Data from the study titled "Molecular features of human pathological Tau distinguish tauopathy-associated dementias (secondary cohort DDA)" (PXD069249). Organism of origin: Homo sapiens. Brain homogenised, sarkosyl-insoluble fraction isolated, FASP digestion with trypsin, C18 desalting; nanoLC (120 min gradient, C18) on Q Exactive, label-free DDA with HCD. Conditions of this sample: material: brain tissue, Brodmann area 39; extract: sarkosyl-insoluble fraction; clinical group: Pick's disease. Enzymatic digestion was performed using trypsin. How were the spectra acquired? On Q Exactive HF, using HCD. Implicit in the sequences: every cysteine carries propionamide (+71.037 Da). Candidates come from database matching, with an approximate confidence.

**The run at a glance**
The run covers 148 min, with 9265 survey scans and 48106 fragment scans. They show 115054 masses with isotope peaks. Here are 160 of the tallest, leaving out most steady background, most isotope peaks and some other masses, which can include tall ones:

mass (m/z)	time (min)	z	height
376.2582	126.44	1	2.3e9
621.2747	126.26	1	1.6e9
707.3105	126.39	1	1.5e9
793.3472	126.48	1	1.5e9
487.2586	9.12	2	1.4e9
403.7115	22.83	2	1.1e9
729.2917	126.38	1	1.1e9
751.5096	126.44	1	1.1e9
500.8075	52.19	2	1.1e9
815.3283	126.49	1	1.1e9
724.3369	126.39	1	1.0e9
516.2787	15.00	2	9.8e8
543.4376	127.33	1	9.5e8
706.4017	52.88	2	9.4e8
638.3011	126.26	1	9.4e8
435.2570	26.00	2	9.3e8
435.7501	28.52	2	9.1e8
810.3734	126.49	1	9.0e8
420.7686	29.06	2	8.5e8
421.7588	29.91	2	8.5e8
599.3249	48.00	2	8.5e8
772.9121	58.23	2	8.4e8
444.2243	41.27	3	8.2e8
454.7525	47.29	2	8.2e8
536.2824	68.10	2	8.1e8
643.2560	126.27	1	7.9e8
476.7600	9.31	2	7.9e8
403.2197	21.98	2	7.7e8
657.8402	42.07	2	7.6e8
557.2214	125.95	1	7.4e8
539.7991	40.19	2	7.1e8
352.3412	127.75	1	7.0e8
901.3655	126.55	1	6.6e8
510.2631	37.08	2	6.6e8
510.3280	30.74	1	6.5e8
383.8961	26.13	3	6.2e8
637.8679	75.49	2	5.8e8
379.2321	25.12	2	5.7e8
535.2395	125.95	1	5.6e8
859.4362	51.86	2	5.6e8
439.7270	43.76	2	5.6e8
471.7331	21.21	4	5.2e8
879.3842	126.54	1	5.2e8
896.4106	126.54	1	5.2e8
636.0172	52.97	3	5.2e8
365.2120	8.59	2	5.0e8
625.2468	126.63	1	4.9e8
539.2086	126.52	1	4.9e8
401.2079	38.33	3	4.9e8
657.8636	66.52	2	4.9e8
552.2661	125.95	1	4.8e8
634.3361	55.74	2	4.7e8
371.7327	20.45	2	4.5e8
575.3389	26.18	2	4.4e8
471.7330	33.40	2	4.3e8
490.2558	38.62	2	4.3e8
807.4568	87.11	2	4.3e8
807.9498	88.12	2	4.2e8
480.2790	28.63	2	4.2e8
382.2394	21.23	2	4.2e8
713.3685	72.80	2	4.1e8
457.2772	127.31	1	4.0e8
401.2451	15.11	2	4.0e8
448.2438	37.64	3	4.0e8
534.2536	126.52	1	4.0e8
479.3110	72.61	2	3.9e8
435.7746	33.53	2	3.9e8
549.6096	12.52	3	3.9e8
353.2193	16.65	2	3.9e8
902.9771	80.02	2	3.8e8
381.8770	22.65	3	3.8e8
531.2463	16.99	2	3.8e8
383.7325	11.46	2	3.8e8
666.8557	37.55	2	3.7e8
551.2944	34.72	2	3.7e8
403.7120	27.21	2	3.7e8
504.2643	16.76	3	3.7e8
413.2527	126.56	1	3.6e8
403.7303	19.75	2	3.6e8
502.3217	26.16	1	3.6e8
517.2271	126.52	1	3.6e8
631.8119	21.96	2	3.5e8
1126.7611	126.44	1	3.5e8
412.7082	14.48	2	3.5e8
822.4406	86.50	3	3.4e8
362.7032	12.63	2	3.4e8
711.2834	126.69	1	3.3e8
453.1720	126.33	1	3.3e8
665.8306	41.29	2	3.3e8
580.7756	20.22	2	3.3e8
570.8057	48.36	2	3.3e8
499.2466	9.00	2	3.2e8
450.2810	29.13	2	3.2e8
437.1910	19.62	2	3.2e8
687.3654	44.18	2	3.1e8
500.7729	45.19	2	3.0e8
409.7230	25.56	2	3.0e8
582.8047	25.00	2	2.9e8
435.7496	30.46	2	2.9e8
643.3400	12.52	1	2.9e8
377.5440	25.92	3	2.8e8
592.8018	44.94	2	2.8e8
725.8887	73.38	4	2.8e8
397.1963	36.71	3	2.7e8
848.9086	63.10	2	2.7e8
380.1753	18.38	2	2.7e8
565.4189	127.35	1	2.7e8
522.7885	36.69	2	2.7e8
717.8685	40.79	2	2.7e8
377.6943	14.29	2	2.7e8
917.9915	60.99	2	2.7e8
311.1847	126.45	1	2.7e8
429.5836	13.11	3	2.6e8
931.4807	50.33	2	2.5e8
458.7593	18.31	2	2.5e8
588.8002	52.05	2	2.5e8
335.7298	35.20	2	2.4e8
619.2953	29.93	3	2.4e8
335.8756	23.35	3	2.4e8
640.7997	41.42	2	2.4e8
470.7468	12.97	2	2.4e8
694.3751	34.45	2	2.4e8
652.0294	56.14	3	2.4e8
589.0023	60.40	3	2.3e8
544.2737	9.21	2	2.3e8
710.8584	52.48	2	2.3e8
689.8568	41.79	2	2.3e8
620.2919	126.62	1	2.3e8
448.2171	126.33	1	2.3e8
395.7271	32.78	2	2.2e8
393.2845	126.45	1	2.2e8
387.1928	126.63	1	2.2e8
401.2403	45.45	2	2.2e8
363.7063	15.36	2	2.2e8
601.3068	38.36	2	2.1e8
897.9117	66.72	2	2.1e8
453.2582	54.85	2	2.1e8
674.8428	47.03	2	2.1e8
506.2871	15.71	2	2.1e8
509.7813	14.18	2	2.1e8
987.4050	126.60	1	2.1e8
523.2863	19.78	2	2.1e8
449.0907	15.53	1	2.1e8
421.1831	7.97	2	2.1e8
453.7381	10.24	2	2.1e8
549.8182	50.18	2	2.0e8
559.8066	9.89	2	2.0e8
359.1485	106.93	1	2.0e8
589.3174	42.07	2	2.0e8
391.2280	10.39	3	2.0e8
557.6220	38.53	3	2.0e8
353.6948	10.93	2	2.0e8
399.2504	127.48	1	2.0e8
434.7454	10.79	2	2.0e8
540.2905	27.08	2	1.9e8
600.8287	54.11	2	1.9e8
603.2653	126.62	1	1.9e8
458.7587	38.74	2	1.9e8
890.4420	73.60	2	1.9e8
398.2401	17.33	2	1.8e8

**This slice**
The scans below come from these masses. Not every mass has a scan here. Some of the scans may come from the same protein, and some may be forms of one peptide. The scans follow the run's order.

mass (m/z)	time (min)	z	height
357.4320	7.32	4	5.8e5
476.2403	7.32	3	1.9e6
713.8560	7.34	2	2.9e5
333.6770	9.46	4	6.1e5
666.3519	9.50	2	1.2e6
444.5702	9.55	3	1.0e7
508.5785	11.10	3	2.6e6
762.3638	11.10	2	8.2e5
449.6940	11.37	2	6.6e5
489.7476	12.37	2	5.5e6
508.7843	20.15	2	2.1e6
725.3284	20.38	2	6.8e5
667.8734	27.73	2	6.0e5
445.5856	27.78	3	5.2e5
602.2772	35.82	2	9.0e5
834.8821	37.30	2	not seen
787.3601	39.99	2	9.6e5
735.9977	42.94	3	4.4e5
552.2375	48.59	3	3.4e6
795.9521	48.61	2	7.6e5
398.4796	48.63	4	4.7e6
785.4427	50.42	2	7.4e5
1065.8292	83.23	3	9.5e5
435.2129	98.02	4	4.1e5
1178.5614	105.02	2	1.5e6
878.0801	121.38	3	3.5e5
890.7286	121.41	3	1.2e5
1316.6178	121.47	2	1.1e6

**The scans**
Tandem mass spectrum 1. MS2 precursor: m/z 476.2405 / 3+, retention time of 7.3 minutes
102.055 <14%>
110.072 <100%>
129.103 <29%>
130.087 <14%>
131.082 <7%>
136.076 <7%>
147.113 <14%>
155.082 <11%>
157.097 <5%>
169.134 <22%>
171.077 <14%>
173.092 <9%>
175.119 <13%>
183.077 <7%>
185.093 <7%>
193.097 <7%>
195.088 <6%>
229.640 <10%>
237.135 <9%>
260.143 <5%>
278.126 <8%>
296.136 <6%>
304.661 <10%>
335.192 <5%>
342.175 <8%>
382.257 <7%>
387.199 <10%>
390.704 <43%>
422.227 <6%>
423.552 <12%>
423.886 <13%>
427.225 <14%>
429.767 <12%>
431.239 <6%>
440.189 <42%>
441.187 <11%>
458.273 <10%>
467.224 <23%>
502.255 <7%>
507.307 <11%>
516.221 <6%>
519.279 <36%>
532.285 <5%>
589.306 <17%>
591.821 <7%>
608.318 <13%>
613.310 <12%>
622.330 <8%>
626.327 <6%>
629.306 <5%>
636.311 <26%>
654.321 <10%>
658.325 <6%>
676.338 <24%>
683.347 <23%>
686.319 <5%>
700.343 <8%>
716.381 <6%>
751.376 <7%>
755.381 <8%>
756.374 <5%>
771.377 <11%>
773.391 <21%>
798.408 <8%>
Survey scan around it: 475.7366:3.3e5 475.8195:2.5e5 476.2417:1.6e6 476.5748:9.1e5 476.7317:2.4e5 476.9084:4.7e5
Peak annotations:
  147.11 y1 +K
  335.19 y3 +ST
  422.23 y4 +S
  519.28 y5 +P
  260.14 y5²⁺
  798.41 y8 +AAH
  423.55 y12³⁺
  296.14 b3 +SAH
  516.22 b5 +GY
  629.31 b6 +I
  700.34 b7 +A
  771.38 b8 +A
  129.10 y1-H2O
  130.09 y1-NH3
  502.26 y5-NH3
  390.70 y8-H2O²⁺
  278.13 b3-H2O
  131.08 a2
  110.07 immonium H
  136.08 immonium Y
  423.89 y12³⁺+i
Sequence: SAHGYIAAHPSSTK 99%

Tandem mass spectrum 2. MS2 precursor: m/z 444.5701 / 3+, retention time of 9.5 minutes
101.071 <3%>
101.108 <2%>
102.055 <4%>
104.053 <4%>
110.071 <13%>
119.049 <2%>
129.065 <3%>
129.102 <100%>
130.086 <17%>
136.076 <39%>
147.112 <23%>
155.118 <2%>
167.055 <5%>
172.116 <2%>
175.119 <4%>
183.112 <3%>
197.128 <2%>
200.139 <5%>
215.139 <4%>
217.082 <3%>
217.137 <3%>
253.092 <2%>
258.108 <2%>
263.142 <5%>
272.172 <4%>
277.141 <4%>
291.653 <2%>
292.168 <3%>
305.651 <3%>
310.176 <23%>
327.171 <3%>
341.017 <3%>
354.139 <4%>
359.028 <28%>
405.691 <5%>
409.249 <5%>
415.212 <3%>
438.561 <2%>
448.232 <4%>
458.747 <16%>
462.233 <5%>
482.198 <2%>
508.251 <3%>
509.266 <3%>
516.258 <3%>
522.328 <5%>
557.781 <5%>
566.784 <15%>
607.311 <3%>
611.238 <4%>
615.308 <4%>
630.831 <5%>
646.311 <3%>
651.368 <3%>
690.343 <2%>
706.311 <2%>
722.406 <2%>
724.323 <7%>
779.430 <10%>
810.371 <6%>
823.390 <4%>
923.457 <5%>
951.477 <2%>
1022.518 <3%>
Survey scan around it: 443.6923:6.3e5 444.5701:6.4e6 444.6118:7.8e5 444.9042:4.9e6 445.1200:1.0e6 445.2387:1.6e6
Peak annotations:
  147.11 y1 +K
  310.18 y2 +Y
  409.25 y3 +V
  522.33 y4 +I
  651.37 y5 +E
  722.41 y6 +A
  779.43 y7 +G
  458.75 y8²⁺ +H
  516.26 y9²⁺ +D
  566.78 y10²⁺ +T
  630.83 y11²⁺ +K
  200.14 b2 +AK
  277.14 b5²⁺ +TDH
  305.65 b6²⁺ +G
  810.37 b8 +AE
  405.69 b8²⁺
  923.46 b9 +I
  462.23 b9²⁺
  1022.52 b10 +V
  129.10 y1-H2O
  130.09 y1-NH3
  292.17 y2-H2O
  557.78 y10-H2O²⁺
  183.11 b2-NH3
  438.56 parent-H2O³⁺
  101.07 int. GA-CO
  129.07 int. GA
  217.08 int. TD
  253.09 int. DH
  258.11 int. GAE
  354.14 int. TDH
  101.11 immonium K
  102.06 immonium E
  110.07 immonium H
  136.08 immonium Y
Sequence: AKTDHGAEIVYK 99%

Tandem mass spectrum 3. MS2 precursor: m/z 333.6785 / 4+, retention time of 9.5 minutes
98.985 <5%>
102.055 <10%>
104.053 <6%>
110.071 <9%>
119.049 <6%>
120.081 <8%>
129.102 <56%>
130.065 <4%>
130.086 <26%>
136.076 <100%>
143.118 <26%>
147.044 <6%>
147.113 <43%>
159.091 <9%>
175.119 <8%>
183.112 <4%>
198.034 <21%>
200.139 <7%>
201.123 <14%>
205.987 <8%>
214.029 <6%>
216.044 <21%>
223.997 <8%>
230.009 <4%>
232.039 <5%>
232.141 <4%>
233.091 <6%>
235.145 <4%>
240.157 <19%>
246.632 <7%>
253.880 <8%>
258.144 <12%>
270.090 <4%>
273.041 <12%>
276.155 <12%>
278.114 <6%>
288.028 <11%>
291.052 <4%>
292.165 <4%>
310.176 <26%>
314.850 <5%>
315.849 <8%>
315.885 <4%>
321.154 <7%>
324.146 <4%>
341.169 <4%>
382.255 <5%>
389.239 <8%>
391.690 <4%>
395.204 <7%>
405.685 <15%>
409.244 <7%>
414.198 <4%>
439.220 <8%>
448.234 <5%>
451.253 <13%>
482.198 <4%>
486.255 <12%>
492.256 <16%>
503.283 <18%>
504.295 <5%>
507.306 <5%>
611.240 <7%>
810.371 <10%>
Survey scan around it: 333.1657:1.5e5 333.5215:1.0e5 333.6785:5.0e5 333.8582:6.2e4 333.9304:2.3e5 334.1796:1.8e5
The same neutral mass as scan 2, in a different charge state and at about the same time. Recurring here: that scan's b2, b8, y1, y2 and y3.
Peak annotations:
  147.11 y1 +K
  310.18 y2 +Y
  409.24 y3 +V
  200.14 b2 +AK
  341.17 b7²⁺
  810.37 b8 +E
  129.10 y1-H2O
  130.09 y1-NH3
  292.17 y2-H2O
  183.11 b2-NH3
  102.06 immonium E
  110.07 immonium H
  136.08 immonium Y
Sequence: AKTDHGAEIVYK 99%

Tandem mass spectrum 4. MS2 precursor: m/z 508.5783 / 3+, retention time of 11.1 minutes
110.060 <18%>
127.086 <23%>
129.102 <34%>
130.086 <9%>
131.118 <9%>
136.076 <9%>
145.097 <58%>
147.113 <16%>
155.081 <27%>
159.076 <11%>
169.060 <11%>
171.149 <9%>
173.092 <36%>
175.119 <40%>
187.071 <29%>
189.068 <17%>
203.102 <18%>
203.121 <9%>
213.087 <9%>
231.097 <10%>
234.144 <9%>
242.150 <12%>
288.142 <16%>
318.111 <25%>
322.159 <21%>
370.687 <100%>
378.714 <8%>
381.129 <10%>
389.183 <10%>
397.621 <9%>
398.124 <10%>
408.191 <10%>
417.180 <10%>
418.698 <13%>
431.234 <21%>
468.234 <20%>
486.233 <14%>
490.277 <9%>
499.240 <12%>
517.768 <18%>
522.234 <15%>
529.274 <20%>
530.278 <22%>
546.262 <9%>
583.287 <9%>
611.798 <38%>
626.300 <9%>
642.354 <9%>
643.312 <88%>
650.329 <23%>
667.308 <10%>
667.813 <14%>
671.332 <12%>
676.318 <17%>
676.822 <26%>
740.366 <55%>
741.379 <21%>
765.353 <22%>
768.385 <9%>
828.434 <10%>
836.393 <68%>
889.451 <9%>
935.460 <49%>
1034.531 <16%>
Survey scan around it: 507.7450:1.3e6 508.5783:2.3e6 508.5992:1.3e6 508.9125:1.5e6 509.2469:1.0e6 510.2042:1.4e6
Peak annotations:
  147.11 y1 +K
  234.14 y2 +S
  408.19 y3 +C
  522.23 y4 +N
  650.33 y5 +K
  765.35 y6 +D
  836.39 y7 +A
  418.70 y7²⁺
  935.46 y8 +V
  468.23 y8²⁺
  1034.53 y9 +V
  517.77 y9²⁺
  583.29 y10²⁺ +M
  611.80 y11²⁺ +G
  676.32 y12²⁺ +E
  173.09 b2 +AT
  129.10 y1-H2O
  130.09 y1-NH3
  667.31 y12-H2O²⁺
  667.81 y12-NH3²⁺
  155.08 b2-H2O
  145.10 a2
  318.11 int. EGM
  417.18 int. EGMV
  676.82 y12²⁺+i
Sequence: ATEGMVVADKNCSK 99%

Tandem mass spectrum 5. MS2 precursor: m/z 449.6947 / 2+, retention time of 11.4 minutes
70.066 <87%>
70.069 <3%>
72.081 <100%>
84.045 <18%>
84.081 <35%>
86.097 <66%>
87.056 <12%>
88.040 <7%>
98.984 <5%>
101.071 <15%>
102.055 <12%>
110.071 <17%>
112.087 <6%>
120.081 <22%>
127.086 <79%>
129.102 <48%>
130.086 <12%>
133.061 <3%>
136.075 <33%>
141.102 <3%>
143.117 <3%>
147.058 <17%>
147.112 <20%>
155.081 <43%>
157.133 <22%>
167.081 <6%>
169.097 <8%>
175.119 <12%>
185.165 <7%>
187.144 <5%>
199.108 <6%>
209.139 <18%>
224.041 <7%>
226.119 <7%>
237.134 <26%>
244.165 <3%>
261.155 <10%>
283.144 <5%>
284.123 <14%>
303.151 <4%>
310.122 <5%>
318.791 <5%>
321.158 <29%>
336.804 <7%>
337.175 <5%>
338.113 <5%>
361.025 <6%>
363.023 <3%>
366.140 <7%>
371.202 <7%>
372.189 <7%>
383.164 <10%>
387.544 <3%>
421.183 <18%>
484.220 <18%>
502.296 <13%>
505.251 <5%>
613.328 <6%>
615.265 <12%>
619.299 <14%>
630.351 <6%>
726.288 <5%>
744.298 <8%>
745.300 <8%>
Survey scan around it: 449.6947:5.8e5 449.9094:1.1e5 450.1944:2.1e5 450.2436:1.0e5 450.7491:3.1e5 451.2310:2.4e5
Peak annotations:
  147.11 y1 +K
  321.16 y2 +C
  484.22 y3 +Y
  615.27 y4 +M
  744.30 y5 +E
  421.18 y6²⁺ +P
  155.08 b2 +GP
  284.12 b3 +E
  129.10 y1-H2O
  130.09 y1-NH3
  726.29 y5-H2O
  127.09 a2
  70.07 immonium P
  84.05 immonium E-H2O
  84.08 immonium K-NH3
  102.06 immonium E
  136.08 immonium Y
Sequence: GPEMYCK 99%

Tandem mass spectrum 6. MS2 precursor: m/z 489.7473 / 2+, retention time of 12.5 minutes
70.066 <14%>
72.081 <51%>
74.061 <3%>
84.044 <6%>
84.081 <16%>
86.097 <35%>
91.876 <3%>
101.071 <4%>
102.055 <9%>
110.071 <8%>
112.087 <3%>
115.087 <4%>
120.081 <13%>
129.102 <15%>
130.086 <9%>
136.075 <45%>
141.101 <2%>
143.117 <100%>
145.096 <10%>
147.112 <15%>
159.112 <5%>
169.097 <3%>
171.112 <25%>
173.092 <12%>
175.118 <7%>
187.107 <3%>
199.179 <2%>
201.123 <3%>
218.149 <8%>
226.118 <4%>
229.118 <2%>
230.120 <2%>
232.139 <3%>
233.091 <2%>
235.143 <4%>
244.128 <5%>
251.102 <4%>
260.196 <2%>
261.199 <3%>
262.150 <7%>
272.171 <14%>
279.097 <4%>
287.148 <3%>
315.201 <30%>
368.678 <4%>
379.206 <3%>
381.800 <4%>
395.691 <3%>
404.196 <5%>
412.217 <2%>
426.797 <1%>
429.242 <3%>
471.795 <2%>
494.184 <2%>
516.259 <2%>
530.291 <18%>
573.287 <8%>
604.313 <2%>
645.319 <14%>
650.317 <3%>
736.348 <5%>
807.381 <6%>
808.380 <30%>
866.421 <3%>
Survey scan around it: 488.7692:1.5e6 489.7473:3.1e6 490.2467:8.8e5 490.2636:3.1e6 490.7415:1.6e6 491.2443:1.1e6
Peak annotations:
  147.11 y1 +K
  218.15 y2 +A
  315.20 y3 +P
  429.24 y4 +N
  530.29 y5 +T
  645.32 y6 +D
  808.38 y7 +Y
  171.11 b2 +AV
  129.10 y1-H2O
  130.09 y1-NH3
  201.12 y2-NH3
  412.22 y4-NH3
  395.69 y7-H2O²⁺
  143.12 a2
  141.10 int. PA-CO
  169.10 int. PA
  251.10 int. YD-CO
  279.10 int. YD
  494.18 int. YDTN
  70.07 immonium P
  72.08 immonium V
  74.06 immonium T
  84.08 immonium K-NH3
  136.08 immonium Y
Sequence: AVYDTNPAK 99%
Likely also present: TAAYGHFGR, 2+, precursor 490.24. Ions: b2 173.09, y1 175.12, y2 232.14, b3 244.13, y3 379.21, y5 573.29, y6 736.35, y7 807.38

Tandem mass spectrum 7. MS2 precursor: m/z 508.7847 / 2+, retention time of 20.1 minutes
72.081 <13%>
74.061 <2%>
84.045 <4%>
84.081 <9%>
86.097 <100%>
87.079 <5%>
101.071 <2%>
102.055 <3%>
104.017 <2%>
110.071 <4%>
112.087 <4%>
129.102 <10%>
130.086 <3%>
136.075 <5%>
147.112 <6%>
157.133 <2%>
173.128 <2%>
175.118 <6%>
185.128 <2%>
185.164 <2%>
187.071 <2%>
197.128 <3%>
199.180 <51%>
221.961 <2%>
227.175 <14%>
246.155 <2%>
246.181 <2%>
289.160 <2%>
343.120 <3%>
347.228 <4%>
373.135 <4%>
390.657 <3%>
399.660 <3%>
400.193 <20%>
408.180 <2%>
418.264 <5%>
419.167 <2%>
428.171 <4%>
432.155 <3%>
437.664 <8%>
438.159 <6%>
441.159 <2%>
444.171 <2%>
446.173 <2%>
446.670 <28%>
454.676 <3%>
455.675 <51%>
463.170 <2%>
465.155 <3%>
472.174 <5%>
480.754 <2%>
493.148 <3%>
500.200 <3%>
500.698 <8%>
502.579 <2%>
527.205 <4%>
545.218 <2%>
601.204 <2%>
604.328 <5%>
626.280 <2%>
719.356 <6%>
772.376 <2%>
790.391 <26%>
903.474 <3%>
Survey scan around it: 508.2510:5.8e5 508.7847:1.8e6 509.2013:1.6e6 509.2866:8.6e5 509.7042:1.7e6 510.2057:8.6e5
Peak annotations:
  147.11 y1 +K
  246.18 y2 +V
  347.23 y3 +T
  418.26 y4 +A
  604.33 y6 +AD
  719.36 y7 +D
  790.39 y8 +A
  903.47 y9 +I
  227.18 b2 +II
  129.10 y1-H2O
  130.09 y1-NH3
  772.38 y8-H2O
  199.18 a2
  157.13 int. IA-CO
  185.13 int. IA
  187.07 int. AD
  373.14 int. ADAD
  72.08 immonium V
  74.06 immonium T
  84.08 immonium K-NH3
  86.10 immonium L/I
Sequence: IIADADATVK 99%

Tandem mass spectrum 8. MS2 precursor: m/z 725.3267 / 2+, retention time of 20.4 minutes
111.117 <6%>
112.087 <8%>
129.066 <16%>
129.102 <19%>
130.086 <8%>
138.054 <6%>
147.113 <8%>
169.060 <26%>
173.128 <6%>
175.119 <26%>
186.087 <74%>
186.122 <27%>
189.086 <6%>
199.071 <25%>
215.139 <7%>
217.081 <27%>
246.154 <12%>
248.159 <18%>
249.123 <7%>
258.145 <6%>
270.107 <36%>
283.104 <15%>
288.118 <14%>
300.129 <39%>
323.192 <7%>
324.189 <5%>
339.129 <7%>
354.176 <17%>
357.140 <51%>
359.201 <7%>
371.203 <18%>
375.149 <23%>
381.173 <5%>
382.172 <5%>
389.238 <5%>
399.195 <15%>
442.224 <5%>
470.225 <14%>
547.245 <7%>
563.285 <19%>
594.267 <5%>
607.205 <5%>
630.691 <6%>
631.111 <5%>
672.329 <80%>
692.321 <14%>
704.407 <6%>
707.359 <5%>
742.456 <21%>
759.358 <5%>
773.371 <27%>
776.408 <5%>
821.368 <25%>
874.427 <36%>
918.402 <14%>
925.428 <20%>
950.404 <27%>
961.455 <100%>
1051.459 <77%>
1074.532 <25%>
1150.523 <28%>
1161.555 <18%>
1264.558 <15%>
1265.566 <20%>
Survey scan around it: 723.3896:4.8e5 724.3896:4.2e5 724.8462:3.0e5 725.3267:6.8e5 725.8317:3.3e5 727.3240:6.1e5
Peak annotations:
  147.11 y1 +K
  389.24 y3 +LE
  563.29 y4 +C
  692.32 y5 +E
  821.37 y6 +E
  950.40 y7 +E
  1051.46 y8 +T
  1150.52 y9 +V
  1264.56 y10 +N
  186.09 b2 +GQ
  300.13 b3 +N
  399.20 b4 +V
  129.10 y1-H2O
  130.09 y1-NH3
  258.15 y2-H2O
  169.06 b2-NH3
  283.10 b3-NH3
  382.17 b4-NH3
  371.20 a4
  1265.57 y10+i
Sequence: GQNVTEEECLEK 99%
Likely also present: DTASLSTTPSESPR, 2+, precursor 724.85. Ions: y1 175.12, b2 217.08, b3 288.12, y3 359.20, b4 375.15, y6 672.33, y7 773.37, y8 874.43, y9 961.46, y10 1074.53

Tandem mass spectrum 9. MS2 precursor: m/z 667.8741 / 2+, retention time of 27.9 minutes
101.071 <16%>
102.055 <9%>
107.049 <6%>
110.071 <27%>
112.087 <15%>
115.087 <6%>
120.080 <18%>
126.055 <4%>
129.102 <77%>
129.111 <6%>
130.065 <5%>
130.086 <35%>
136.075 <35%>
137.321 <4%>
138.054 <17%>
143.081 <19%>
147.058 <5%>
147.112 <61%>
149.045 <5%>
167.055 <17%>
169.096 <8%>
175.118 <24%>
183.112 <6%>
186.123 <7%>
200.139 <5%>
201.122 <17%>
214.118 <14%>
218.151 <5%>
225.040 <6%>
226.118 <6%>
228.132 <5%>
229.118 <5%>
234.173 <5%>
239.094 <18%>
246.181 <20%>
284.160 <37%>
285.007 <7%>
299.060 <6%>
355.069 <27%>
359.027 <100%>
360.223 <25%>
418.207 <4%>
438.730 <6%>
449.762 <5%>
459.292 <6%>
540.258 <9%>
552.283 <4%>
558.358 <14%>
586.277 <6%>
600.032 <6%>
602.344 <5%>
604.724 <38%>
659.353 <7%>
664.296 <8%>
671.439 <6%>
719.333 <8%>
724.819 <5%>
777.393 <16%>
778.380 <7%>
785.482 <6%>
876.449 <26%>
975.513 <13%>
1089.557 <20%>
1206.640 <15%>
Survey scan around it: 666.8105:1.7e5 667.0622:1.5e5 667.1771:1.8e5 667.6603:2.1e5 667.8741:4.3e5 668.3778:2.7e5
Peak annotations:
  147.11 y1 +K
  246.18 y2 +V
  360.22 y3 +N
  459.29 y4 +V
  558.36 y5 +V
  671.44 y6 +I
  785.48 y7 +N
  1206.64 y11
  186.12 b2 +KG
  664.30 b6
  777.39 b7 +I
  876.45 b8 +V
  438.73 b8²⁺
  975.51 b9 +V
  1089.56 b10 +N
  129.10 y1-H2O
  130.09 y1-NH3
  169.10 b2-NH3
  418.21 b4-H2O
  659.35 parent-NH3²⁺
  136.08 immonium Y
Sequence: KGSYNNIVVNVK 99%

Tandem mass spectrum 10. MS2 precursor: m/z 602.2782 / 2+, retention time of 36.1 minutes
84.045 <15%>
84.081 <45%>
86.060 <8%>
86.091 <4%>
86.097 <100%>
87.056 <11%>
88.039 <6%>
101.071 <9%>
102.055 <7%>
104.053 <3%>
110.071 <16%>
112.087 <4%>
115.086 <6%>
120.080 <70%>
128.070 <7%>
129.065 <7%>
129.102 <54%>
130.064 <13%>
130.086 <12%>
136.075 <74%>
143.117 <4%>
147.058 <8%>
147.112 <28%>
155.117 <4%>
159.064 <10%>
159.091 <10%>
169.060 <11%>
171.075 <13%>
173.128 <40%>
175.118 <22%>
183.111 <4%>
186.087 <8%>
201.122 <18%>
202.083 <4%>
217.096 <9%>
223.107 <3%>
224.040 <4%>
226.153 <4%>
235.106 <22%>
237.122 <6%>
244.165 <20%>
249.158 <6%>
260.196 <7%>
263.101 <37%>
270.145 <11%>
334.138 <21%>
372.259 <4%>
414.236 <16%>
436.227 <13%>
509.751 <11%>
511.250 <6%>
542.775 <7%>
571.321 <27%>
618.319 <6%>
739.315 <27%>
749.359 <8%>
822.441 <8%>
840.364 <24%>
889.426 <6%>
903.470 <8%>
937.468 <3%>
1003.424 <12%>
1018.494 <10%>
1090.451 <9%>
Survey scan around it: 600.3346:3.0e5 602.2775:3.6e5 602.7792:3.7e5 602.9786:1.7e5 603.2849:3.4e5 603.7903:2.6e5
Peak annotations:
  175.12 y1 +R
  436.23 y4 +GGF
  739.32 y6 +CE
  840.36 y7 +T
  1003.42 y8 +Y
  1090.45 y9 +S
  201.12 b2 +LS
  183.11 b2-H2O
  173.13 a2
  84.05 immonium E-H2O
  86.10 immonium L/I
  102.06 immonium E
  112.09 immonium R-NH3
  120.08 immonium F
  136.08 immonium Y
Sequence: LSYTCEGGFR 99%

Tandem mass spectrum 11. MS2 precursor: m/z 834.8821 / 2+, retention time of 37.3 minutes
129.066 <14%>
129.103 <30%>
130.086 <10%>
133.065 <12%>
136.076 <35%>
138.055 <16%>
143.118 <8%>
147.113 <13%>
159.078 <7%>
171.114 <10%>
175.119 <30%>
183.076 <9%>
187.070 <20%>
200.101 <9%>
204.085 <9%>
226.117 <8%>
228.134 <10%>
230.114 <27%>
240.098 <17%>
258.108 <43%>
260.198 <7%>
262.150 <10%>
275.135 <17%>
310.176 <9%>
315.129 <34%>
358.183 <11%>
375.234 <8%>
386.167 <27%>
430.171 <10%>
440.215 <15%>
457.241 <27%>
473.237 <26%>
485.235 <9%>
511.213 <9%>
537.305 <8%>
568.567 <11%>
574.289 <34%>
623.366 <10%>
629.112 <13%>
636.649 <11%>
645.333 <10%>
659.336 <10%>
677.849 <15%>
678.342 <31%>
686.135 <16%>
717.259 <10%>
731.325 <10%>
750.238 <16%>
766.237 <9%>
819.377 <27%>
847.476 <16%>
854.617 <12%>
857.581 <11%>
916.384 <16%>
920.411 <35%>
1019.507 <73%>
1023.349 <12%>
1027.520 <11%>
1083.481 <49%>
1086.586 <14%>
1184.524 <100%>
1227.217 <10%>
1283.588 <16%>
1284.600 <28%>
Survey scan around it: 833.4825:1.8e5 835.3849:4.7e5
Peak annotations:
  147.11 y1 +K
  310.18 y2 +Y
  473.24 y3 +Y
  574.29 y4 +T
  645.33 y5 +A
  819.38 y6 +C
  920.41 y7 +T
  1083.48 y8 +Y
  1184.52 y9 +T
  1283.59 y10 +V
  129.07 b2 +AG
  258.11 b3 +E
  386.17 b4 +Q
  485.24 b5 +V
  129.10 y1-H2O
  130.09 y1-NH3
  240.10 b3-H2O
  731.33 b7-H2O
  230.11 a3
  457.24 a5
  159.08 int. GE-CO
  187.07 int. GE
  228.13 int. QV
  315.13 int. GEQ
  136.08 immonium Y
Sequence: AGEQVTYTCATYYK 99%

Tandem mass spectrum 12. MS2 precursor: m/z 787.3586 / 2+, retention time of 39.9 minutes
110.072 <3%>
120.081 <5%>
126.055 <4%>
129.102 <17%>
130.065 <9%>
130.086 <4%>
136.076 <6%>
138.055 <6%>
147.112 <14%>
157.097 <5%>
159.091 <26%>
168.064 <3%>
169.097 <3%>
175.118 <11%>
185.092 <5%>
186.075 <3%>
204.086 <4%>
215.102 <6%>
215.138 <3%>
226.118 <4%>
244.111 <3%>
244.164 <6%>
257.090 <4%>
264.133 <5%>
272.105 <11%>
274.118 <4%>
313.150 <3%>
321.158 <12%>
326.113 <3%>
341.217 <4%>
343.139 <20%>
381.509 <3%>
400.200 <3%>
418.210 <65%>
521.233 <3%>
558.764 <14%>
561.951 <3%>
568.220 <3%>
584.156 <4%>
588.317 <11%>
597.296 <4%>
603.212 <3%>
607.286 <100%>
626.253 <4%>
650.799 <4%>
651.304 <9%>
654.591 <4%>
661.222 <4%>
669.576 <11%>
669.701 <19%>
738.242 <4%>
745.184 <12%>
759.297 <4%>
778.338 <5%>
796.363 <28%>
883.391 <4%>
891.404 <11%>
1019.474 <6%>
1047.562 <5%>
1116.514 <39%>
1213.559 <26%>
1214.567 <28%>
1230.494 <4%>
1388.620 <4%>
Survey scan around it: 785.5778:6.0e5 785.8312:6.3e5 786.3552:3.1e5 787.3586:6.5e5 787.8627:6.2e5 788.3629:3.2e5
Peak annotations:
  147.11 y1 +K
  321.16 y2 +C
  418.21 y3 +P
  588.32 y5 +GL
  891.40 y7 +CE
  1116.51 y9 +PQ
  558.76 y9²⁺
  1213.56 y10 +P
  607.29 y10²⁺
  650.80 y11²⁺ +S
  274.12 b2 +WS
  129.10 y1-H2O
  130.09 y1-NH3
  400.20 y3-H2O
  343.14 b3-H2O
  157.10 int. SP-CO
  185.09 int. SP
  226.12 int. PQ
  244.11 int. PC-CO
  272.11 int. PC
  159.09 immonium W
  1214.57 y10+i
Sequence: WSSPPQCEGLPCK 99%

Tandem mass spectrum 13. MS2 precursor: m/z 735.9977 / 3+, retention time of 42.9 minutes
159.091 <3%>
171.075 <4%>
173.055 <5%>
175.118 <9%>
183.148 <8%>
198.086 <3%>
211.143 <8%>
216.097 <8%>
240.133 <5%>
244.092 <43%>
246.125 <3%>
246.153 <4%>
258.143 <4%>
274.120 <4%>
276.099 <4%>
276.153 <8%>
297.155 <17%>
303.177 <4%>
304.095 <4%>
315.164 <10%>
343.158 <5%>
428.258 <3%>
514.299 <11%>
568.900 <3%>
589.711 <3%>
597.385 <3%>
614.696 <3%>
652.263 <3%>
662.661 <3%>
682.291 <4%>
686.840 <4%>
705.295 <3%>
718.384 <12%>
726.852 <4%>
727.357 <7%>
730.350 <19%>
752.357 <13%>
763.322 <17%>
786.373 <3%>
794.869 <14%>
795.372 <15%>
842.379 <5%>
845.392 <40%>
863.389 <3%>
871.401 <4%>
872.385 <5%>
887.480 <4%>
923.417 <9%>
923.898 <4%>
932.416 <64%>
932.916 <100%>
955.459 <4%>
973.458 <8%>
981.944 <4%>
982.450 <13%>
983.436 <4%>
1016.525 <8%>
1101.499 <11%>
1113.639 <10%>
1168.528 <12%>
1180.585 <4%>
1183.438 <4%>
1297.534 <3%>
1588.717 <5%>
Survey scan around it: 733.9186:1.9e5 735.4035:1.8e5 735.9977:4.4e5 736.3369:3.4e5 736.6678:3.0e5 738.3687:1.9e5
Peak annotations:
  276.15 y2 +EK
  763.32 y6
  973.46 y8 +PL
  686.84 y11²⁺ +GWR
  730.35 y12²⁺ +S
  1588.72 y13 +E
  794.87 y13²⁺
  845.39 y14²⁺ +T
  932.42 y15²⁺ +C
  981.94 y16²⁺ +V
  173.06 b2 +GD
  244.09 b3 +A
  343.16 b4 +V
  258.14 y2-H2O
  955.46 y8-H2O
  923.42 y15-H2O²⁺
  923.90 y15-NH3²⁺
  216.10 a3
  315.16 a4
  183.15 int. PL-CO
  211.14 int. PL
  246.13 int. VC-CO
  274.12 int. VC
  276.10 int. CT
  304.10 int. CE
  159.09 immonium W
  795.37 y13²⁺+i
  932.92 y15²⁺+i
Sequence: GDAVCTESGWRPLPSCEEK 90%

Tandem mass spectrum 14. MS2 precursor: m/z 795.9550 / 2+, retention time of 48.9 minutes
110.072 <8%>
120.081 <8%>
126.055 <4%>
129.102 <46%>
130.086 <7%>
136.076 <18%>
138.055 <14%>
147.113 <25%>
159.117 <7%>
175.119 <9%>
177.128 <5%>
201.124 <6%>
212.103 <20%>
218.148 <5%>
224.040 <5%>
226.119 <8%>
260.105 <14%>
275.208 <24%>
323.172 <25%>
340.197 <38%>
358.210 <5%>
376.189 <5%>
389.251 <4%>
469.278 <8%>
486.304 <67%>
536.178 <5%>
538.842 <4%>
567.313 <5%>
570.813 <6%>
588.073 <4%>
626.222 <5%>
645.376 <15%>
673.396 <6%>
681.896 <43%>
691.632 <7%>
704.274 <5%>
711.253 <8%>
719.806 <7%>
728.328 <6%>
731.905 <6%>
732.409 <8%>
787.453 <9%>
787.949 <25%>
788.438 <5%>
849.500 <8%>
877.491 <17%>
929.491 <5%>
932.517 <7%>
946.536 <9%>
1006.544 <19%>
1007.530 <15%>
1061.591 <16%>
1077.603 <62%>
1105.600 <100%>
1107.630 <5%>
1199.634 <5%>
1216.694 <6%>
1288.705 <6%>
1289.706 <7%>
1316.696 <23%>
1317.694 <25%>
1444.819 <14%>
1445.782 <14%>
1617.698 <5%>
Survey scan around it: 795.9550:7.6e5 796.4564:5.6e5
Peak annotations:
  147.11 y1 +K
  275.21 y2 +K
  389.25 y3 +N
  486.30 y4 +P
  946.54 y8
  681.90 y11²⁺ +FLR
  376.19 b3 +LDF
  645.38 b5 +LR
  1006.54 b8 +PYT
  1105.60 b9 +V
  1316.70 b11 +PN
  1444.82 b12 +K
  129.10 y1-H2O
  130.09 y1-NH3
  469.28 y4-NH3
  929.49 y8-NH3
  673.40 y11-NH3²⁺
  201.12 a2
  1077.60 a9
  1288.71 a11
  787.45 parent-NH3²⁺
  212.10 int. PN
  340.20 int. PNK
  120.08 immonium F
  136.08 immonium Y
  1289.71 a11+i
  1317.69 b11+i
Sequence: LDFLRPYTVPNKK 99%

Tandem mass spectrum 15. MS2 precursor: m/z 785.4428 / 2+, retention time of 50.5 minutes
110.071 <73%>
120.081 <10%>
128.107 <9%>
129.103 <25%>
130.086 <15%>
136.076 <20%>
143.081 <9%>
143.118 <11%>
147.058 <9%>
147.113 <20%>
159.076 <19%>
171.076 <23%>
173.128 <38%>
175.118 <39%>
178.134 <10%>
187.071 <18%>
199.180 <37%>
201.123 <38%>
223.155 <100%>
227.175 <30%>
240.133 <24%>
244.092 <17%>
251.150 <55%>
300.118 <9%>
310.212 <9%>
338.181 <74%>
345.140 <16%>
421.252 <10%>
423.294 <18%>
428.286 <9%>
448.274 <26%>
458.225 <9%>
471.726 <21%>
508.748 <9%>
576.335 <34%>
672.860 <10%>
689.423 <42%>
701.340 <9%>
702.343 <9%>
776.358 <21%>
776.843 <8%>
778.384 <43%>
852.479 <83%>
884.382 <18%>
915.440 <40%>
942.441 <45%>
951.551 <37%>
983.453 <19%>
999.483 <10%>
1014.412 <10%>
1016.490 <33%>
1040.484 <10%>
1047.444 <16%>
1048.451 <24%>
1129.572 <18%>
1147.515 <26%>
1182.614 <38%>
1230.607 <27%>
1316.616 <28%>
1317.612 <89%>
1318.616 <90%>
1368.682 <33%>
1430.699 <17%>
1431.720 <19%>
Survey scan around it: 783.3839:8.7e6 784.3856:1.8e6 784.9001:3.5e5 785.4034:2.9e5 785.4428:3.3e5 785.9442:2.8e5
Peak annotations:
  175.12 y1 +R
  778.38 y7
  915.44 y8 +H
  458.23 y8²⁺
  1016.49 y9 +T
  508.75 y9²⁺
  1129.57 y10 +L
  227.18 b2 +LI
  423.29 b4-H2O
  199.18 a2
  110.07 immonium H
Sequence: LILTLTHGTAVCTR 99%
Likely also present: VTGEGCVYLQTSLK, 2+, precursor 784.90. Ions: y1 147.11, b2 201.12, y4 448.27, y5 576.34, y7 852.48, y8 951.55, y10 1182.61, y12 1368.68

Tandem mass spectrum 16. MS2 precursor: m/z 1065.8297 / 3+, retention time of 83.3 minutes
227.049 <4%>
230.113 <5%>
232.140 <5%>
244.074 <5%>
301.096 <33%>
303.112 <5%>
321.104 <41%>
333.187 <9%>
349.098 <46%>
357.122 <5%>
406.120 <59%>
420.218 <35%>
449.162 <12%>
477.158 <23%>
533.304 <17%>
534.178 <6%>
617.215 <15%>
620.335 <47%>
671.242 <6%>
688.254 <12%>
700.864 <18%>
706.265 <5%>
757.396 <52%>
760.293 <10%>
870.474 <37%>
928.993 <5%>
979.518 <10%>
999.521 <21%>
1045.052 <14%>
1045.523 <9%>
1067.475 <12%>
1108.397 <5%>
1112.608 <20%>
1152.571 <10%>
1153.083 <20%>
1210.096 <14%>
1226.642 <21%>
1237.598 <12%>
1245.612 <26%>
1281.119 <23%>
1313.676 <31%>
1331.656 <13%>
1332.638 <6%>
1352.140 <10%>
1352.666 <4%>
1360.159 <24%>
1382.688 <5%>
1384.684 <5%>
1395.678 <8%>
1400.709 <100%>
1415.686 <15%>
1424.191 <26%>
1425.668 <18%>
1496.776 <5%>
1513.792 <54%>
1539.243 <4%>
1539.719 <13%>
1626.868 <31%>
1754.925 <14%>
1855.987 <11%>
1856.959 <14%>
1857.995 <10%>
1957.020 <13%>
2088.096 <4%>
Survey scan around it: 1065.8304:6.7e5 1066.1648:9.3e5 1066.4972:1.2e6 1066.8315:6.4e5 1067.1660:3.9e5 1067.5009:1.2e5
Peak annotations:
  232.14 y2 +GR
  333.19 y3 +T
  420.22 y4 +S
  533.30 y5 +L
  620.34 y6 +S
  757.40 y7 +H
  870.47 y8 +L
  999.52 y9 +E
  1112.61 y10 +L
  1226.64 y11 +N
  1313.68 y12 +S
  1400.71 y13 +S
  700.86 y13²⁺
  1513.79 y14 +I
  1626.87 y15 +L
  1754.93 y16 +Q
  1855.99 y17 +T
  1957.02 y18 +T
  2088.10 y19 +M
  1152.57 y21²⁺ +TD
  1210.10 y22²⁺ +D
  1245.61 y23²⁺ +A
  1281.12 y24²⁺ +A
  1331.66 y25²⁺ +T
  1360.16 y26²⁺ +G
  1395.68 y27²⁺ +A
  1424.19 y28²⁺ +G
  349.10 b2 +CC
  406.12 b3 +G
  477.16 b4 +A
  534.18 b5 +G
  706.27 b7 +TA
  1108.40 b11
  1382.69 y13-H2O
  1496.78 y14-NH3
  1415.69 y28-NH3²⁺
  617.22 b6-H2O
  688.25 b7-H2O
  321.10 a2
  449.16 a4
  230.11 int. TQ
  303.11 int. CGA
Sequence: CCGAGTAADTDMTTQLISSNLELHSLSTGR 99%

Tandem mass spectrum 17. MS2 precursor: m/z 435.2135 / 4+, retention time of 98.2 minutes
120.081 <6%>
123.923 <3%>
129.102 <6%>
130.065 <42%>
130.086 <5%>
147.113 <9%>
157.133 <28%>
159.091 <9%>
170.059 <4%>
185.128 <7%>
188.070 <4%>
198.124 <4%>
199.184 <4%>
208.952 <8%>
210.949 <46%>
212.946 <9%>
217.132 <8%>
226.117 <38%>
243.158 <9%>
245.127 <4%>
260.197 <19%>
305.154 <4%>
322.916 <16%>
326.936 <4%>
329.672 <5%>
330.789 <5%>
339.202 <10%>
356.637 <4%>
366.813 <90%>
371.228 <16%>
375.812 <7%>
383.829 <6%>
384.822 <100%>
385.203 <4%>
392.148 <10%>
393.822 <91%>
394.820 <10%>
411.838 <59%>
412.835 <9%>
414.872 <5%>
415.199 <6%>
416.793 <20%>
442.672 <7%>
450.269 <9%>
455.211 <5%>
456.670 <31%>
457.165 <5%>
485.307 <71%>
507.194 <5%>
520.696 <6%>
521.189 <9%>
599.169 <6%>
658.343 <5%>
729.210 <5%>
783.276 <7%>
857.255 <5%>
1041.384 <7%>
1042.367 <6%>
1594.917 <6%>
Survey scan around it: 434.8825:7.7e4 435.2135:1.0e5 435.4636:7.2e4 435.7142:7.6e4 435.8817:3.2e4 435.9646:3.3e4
Peak annotations: none
Sequence: no peptide assigned

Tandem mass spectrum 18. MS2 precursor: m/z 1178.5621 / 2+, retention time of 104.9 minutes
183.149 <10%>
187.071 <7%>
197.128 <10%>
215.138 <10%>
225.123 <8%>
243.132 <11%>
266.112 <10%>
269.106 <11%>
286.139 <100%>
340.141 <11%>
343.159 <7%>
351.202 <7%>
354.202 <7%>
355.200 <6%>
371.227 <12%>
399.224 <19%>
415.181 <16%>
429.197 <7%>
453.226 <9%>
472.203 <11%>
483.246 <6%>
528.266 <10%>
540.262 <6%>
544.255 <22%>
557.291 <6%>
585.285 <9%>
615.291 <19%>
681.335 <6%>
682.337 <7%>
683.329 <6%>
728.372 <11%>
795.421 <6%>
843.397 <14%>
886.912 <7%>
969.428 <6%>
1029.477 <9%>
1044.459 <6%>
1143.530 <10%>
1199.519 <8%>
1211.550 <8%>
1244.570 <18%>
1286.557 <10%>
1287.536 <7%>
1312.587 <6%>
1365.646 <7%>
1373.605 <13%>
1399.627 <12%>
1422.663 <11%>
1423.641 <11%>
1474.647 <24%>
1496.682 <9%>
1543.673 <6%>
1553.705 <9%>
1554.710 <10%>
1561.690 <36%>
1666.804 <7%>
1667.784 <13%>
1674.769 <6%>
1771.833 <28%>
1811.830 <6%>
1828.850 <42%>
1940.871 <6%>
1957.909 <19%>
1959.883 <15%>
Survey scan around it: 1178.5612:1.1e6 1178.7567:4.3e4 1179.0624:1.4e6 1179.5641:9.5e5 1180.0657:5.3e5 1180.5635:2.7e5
Peak annotations:
  544.26 y5
  615.29 y6 +A
  728.37 y7 +I
  843.40 y8 +D
  1029.48 y9 +W
  1143.53 y10 +N
  1244.57 y11 +T
  1373.61 y12 +E
  1474.65 y13 +T
  1561.69 y14 +S
  1674.77 y15 +L
  1771.83 y16 +P
  1828.85 y17 +G
  1957.91 y18 +E
  286.14 b3 +GVE
  399.22 b4 +I
  528.27 b5 +E
  585.29 b6 +G
  682.34 b7 +P
  795.42 b8 +L
  1543.67 y14-H2O
  1811.83 y17-NH3
  1940.87 y18-NH3
  1496.68 b14-NH3
  371.23 a4
  557.29 a6
  187.07 int. EG
  215.14 int. EI-CO
  225.12 int. EI-H2O
  243.13 int. EI
  269.11 int. HM
  340.14 int. AHM
  429.20 int. EIEG
  453.23 int. IAHM
Sequence: GVEIEGPLSTETNWDIAHMISG 99%

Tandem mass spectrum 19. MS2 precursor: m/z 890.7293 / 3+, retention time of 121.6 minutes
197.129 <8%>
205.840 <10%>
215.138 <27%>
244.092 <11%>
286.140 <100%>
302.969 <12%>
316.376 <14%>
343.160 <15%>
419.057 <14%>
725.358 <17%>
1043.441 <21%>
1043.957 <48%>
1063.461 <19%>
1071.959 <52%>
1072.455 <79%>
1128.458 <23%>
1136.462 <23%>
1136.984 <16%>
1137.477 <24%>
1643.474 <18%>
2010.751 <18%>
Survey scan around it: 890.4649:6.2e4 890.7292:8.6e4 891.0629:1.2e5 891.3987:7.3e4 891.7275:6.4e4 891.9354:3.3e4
Peak annotations:
  1043.44 y18²⁺
  1071.96 y19²⁺ +G
  1136.46 y20²⁺ +E
  286.14 b3 +GVE
  1063.46 y19-NH3²⁺
  1072.46 y19²⁺+i
Sequence: GVEIEGPLSTETNWDIAHMISGFE, carrying a calcium ion in place of two protons (+37.947 Da) at an undetermined site 40%; alternatively anything else 60%

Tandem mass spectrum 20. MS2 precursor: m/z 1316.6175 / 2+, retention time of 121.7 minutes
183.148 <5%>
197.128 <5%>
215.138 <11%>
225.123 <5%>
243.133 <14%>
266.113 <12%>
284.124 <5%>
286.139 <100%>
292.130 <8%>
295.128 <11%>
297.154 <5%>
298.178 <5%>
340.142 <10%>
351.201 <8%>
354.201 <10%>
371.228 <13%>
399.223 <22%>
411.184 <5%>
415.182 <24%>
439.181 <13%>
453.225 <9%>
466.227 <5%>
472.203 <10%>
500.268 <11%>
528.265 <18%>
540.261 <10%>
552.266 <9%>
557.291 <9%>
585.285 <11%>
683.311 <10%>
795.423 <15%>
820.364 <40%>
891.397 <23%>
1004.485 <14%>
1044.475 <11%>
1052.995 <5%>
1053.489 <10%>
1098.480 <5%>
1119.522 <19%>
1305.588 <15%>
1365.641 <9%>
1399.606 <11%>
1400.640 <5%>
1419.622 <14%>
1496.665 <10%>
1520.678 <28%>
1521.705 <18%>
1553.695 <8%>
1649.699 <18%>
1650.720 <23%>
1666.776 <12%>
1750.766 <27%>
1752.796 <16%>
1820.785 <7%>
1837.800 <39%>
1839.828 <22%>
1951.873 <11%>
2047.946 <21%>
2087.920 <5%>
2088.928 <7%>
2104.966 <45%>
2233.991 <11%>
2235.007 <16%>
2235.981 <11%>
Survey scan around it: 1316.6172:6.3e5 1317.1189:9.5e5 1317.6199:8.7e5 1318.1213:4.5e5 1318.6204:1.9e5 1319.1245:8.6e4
Against scan 18, this peptide measures about 276.11 Da heavier. Shared peaks include that scan's b3, b4, b5, b6 and b8. Shifted by that mass: scan 18's y5 to 820.36 (y7 here), y6 to 891.40 (y8 here), y7 to 1004.49 (y9 here), y8 to 1119.52 (y10 here), y9 to 1305.59 (y11 here).
Peak annotations:
  295.13 y2 +FE
  439.18 y4 +SG
  552.27 y5 +I
  683.31 y6 +M
  820.36 y7 +H
  891.40 y8 +A
  1004.49 y9 +I
  1119.52 y10 +D
  1305.59 y11 +W
  1419.62 y12 +N
  1520.68 y13 +T
  1750.77 y15 +TE
  1837.80 y16 +S
  2047.95 y18 +PL
  2104.97 y19 +G
  1053.00 y19²⁺
  2233.99 y20 +E
  286.14 b3 +GVE
  399.22 b4 +I
  528.27 b5 +E
  585.29 b6 +G
  795.42 b8 +PL
  1820.79 y16-NH3
  2087.92 y19-NH3
  1044.48 y19-NH3²⁺
  371.23 a4
  500.27 a5
  557.29 a6
  215.14 int. EI-CO
  225.12 int. EI-H2O
  243.13 int. EI
  266.11 int. EGP-H2O
  284.12 int. EGP
  292.13 int. SGF
  340.14 int. AHM
  453.23 int. IAHM
  1053.49 y19²⁺+i
  2088.93 y19-NH3+i
  2235.01 y20+i
Sequence: GVEIEGPLSTETNWDIAHMISGFE 99%

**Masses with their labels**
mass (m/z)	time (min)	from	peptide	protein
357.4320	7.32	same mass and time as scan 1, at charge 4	SAHGYIAAHPSSTK	PAK3
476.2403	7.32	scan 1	SAHGYIAAHPSSTK	PAK3
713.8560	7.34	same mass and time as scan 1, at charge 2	SAHGYIAAHPSSTK	PAK3
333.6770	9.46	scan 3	AKTDHGAEIVYK	MAPT
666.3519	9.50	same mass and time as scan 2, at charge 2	AKTDHGAEIVYK	MAPT
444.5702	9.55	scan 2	AKTDHGAEIVYK	MAPT
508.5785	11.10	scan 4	ATEGMVVADKNCSK	PSMB7
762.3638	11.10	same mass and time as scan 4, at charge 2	ATEGMVVADKNCSK	PSMB7
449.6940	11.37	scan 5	GPEMYCK	LAMA2
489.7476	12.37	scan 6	AVYDTNPAK	GLTP
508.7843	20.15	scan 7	IIADADATVK	LAMA2
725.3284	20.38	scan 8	GQNVTEEECLEK	GLTP
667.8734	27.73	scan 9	KGSYNNIVVNVK	LAMA2
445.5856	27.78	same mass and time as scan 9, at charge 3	KGSYNNIVVNVK	LAMA2
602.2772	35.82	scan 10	LSYTCEGGFR	CFH
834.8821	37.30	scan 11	AGEQVTYTCATYYK	CFH
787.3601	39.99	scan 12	WSSPPQCEGLPCK	CFH
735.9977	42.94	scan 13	GDAVCTESGWRPLPSCEEK	CFH
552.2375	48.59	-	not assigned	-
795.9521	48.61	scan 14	LDFLRPYTVPNKK	PSMB7
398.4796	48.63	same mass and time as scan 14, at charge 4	LDFLRPYTVPNKK	PSMB7
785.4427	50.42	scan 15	LILTLTHGTAVCTR	FABP3
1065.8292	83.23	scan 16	CCGAGTAADTDMTTQLISSNLELHSLSTGR	PSMB7
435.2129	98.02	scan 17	not assigned	-
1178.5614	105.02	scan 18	GVEIEGPLSTETNWDIAHMISG	PSMB4
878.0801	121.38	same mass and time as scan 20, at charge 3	GVEIEGPLSTETNWDIAHMISGFE	PSMB4
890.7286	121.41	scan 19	GVEIEGPLSTETNWDIAHMISGFE plus a calcium ion in place of two protons (+37.947 Da), site not determined (only a guess)	PSMB4, if the peptide is right
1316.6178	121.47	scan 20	GVEIEGPLSTETNWDIAHMISGFE	PSMB4

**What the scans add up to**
- Scans 4, 14 and 16: 3 peptides of Proteasome subunit beta type-7 (PSMB7, Q99436). These scans cover residues 63-76, 86-115 and 226-238 of its 277 residues.
- Scans 5, 7 and 9: 3 peptides of Laminin subunit alpha-2 (LAMA2, P24043). These scans cover residues 62-68, 2091-2100 and 2164-2175 of its 3122 residues.
- Scans 6 and 8: 2 peptides of Glycolipid transfer protein (GLTP, Q9NZD2). These scans cover residues 58-66 and 168-179 of its 209 residues.
- Scans 10, 11, 12 and 13: 4 peptides of Complement factor H (CFH, P08603). These scans cover residues 247-265, 897-906, 920-932 and 1010-1023 of its 1231 residues.
- Scans 18 and 20: 2 peptides of Proteasome subunit beta type-4 (PSMB4, P28070). These scans cover residues 241-264 of its 264 residues. Scan 19 may belong here too.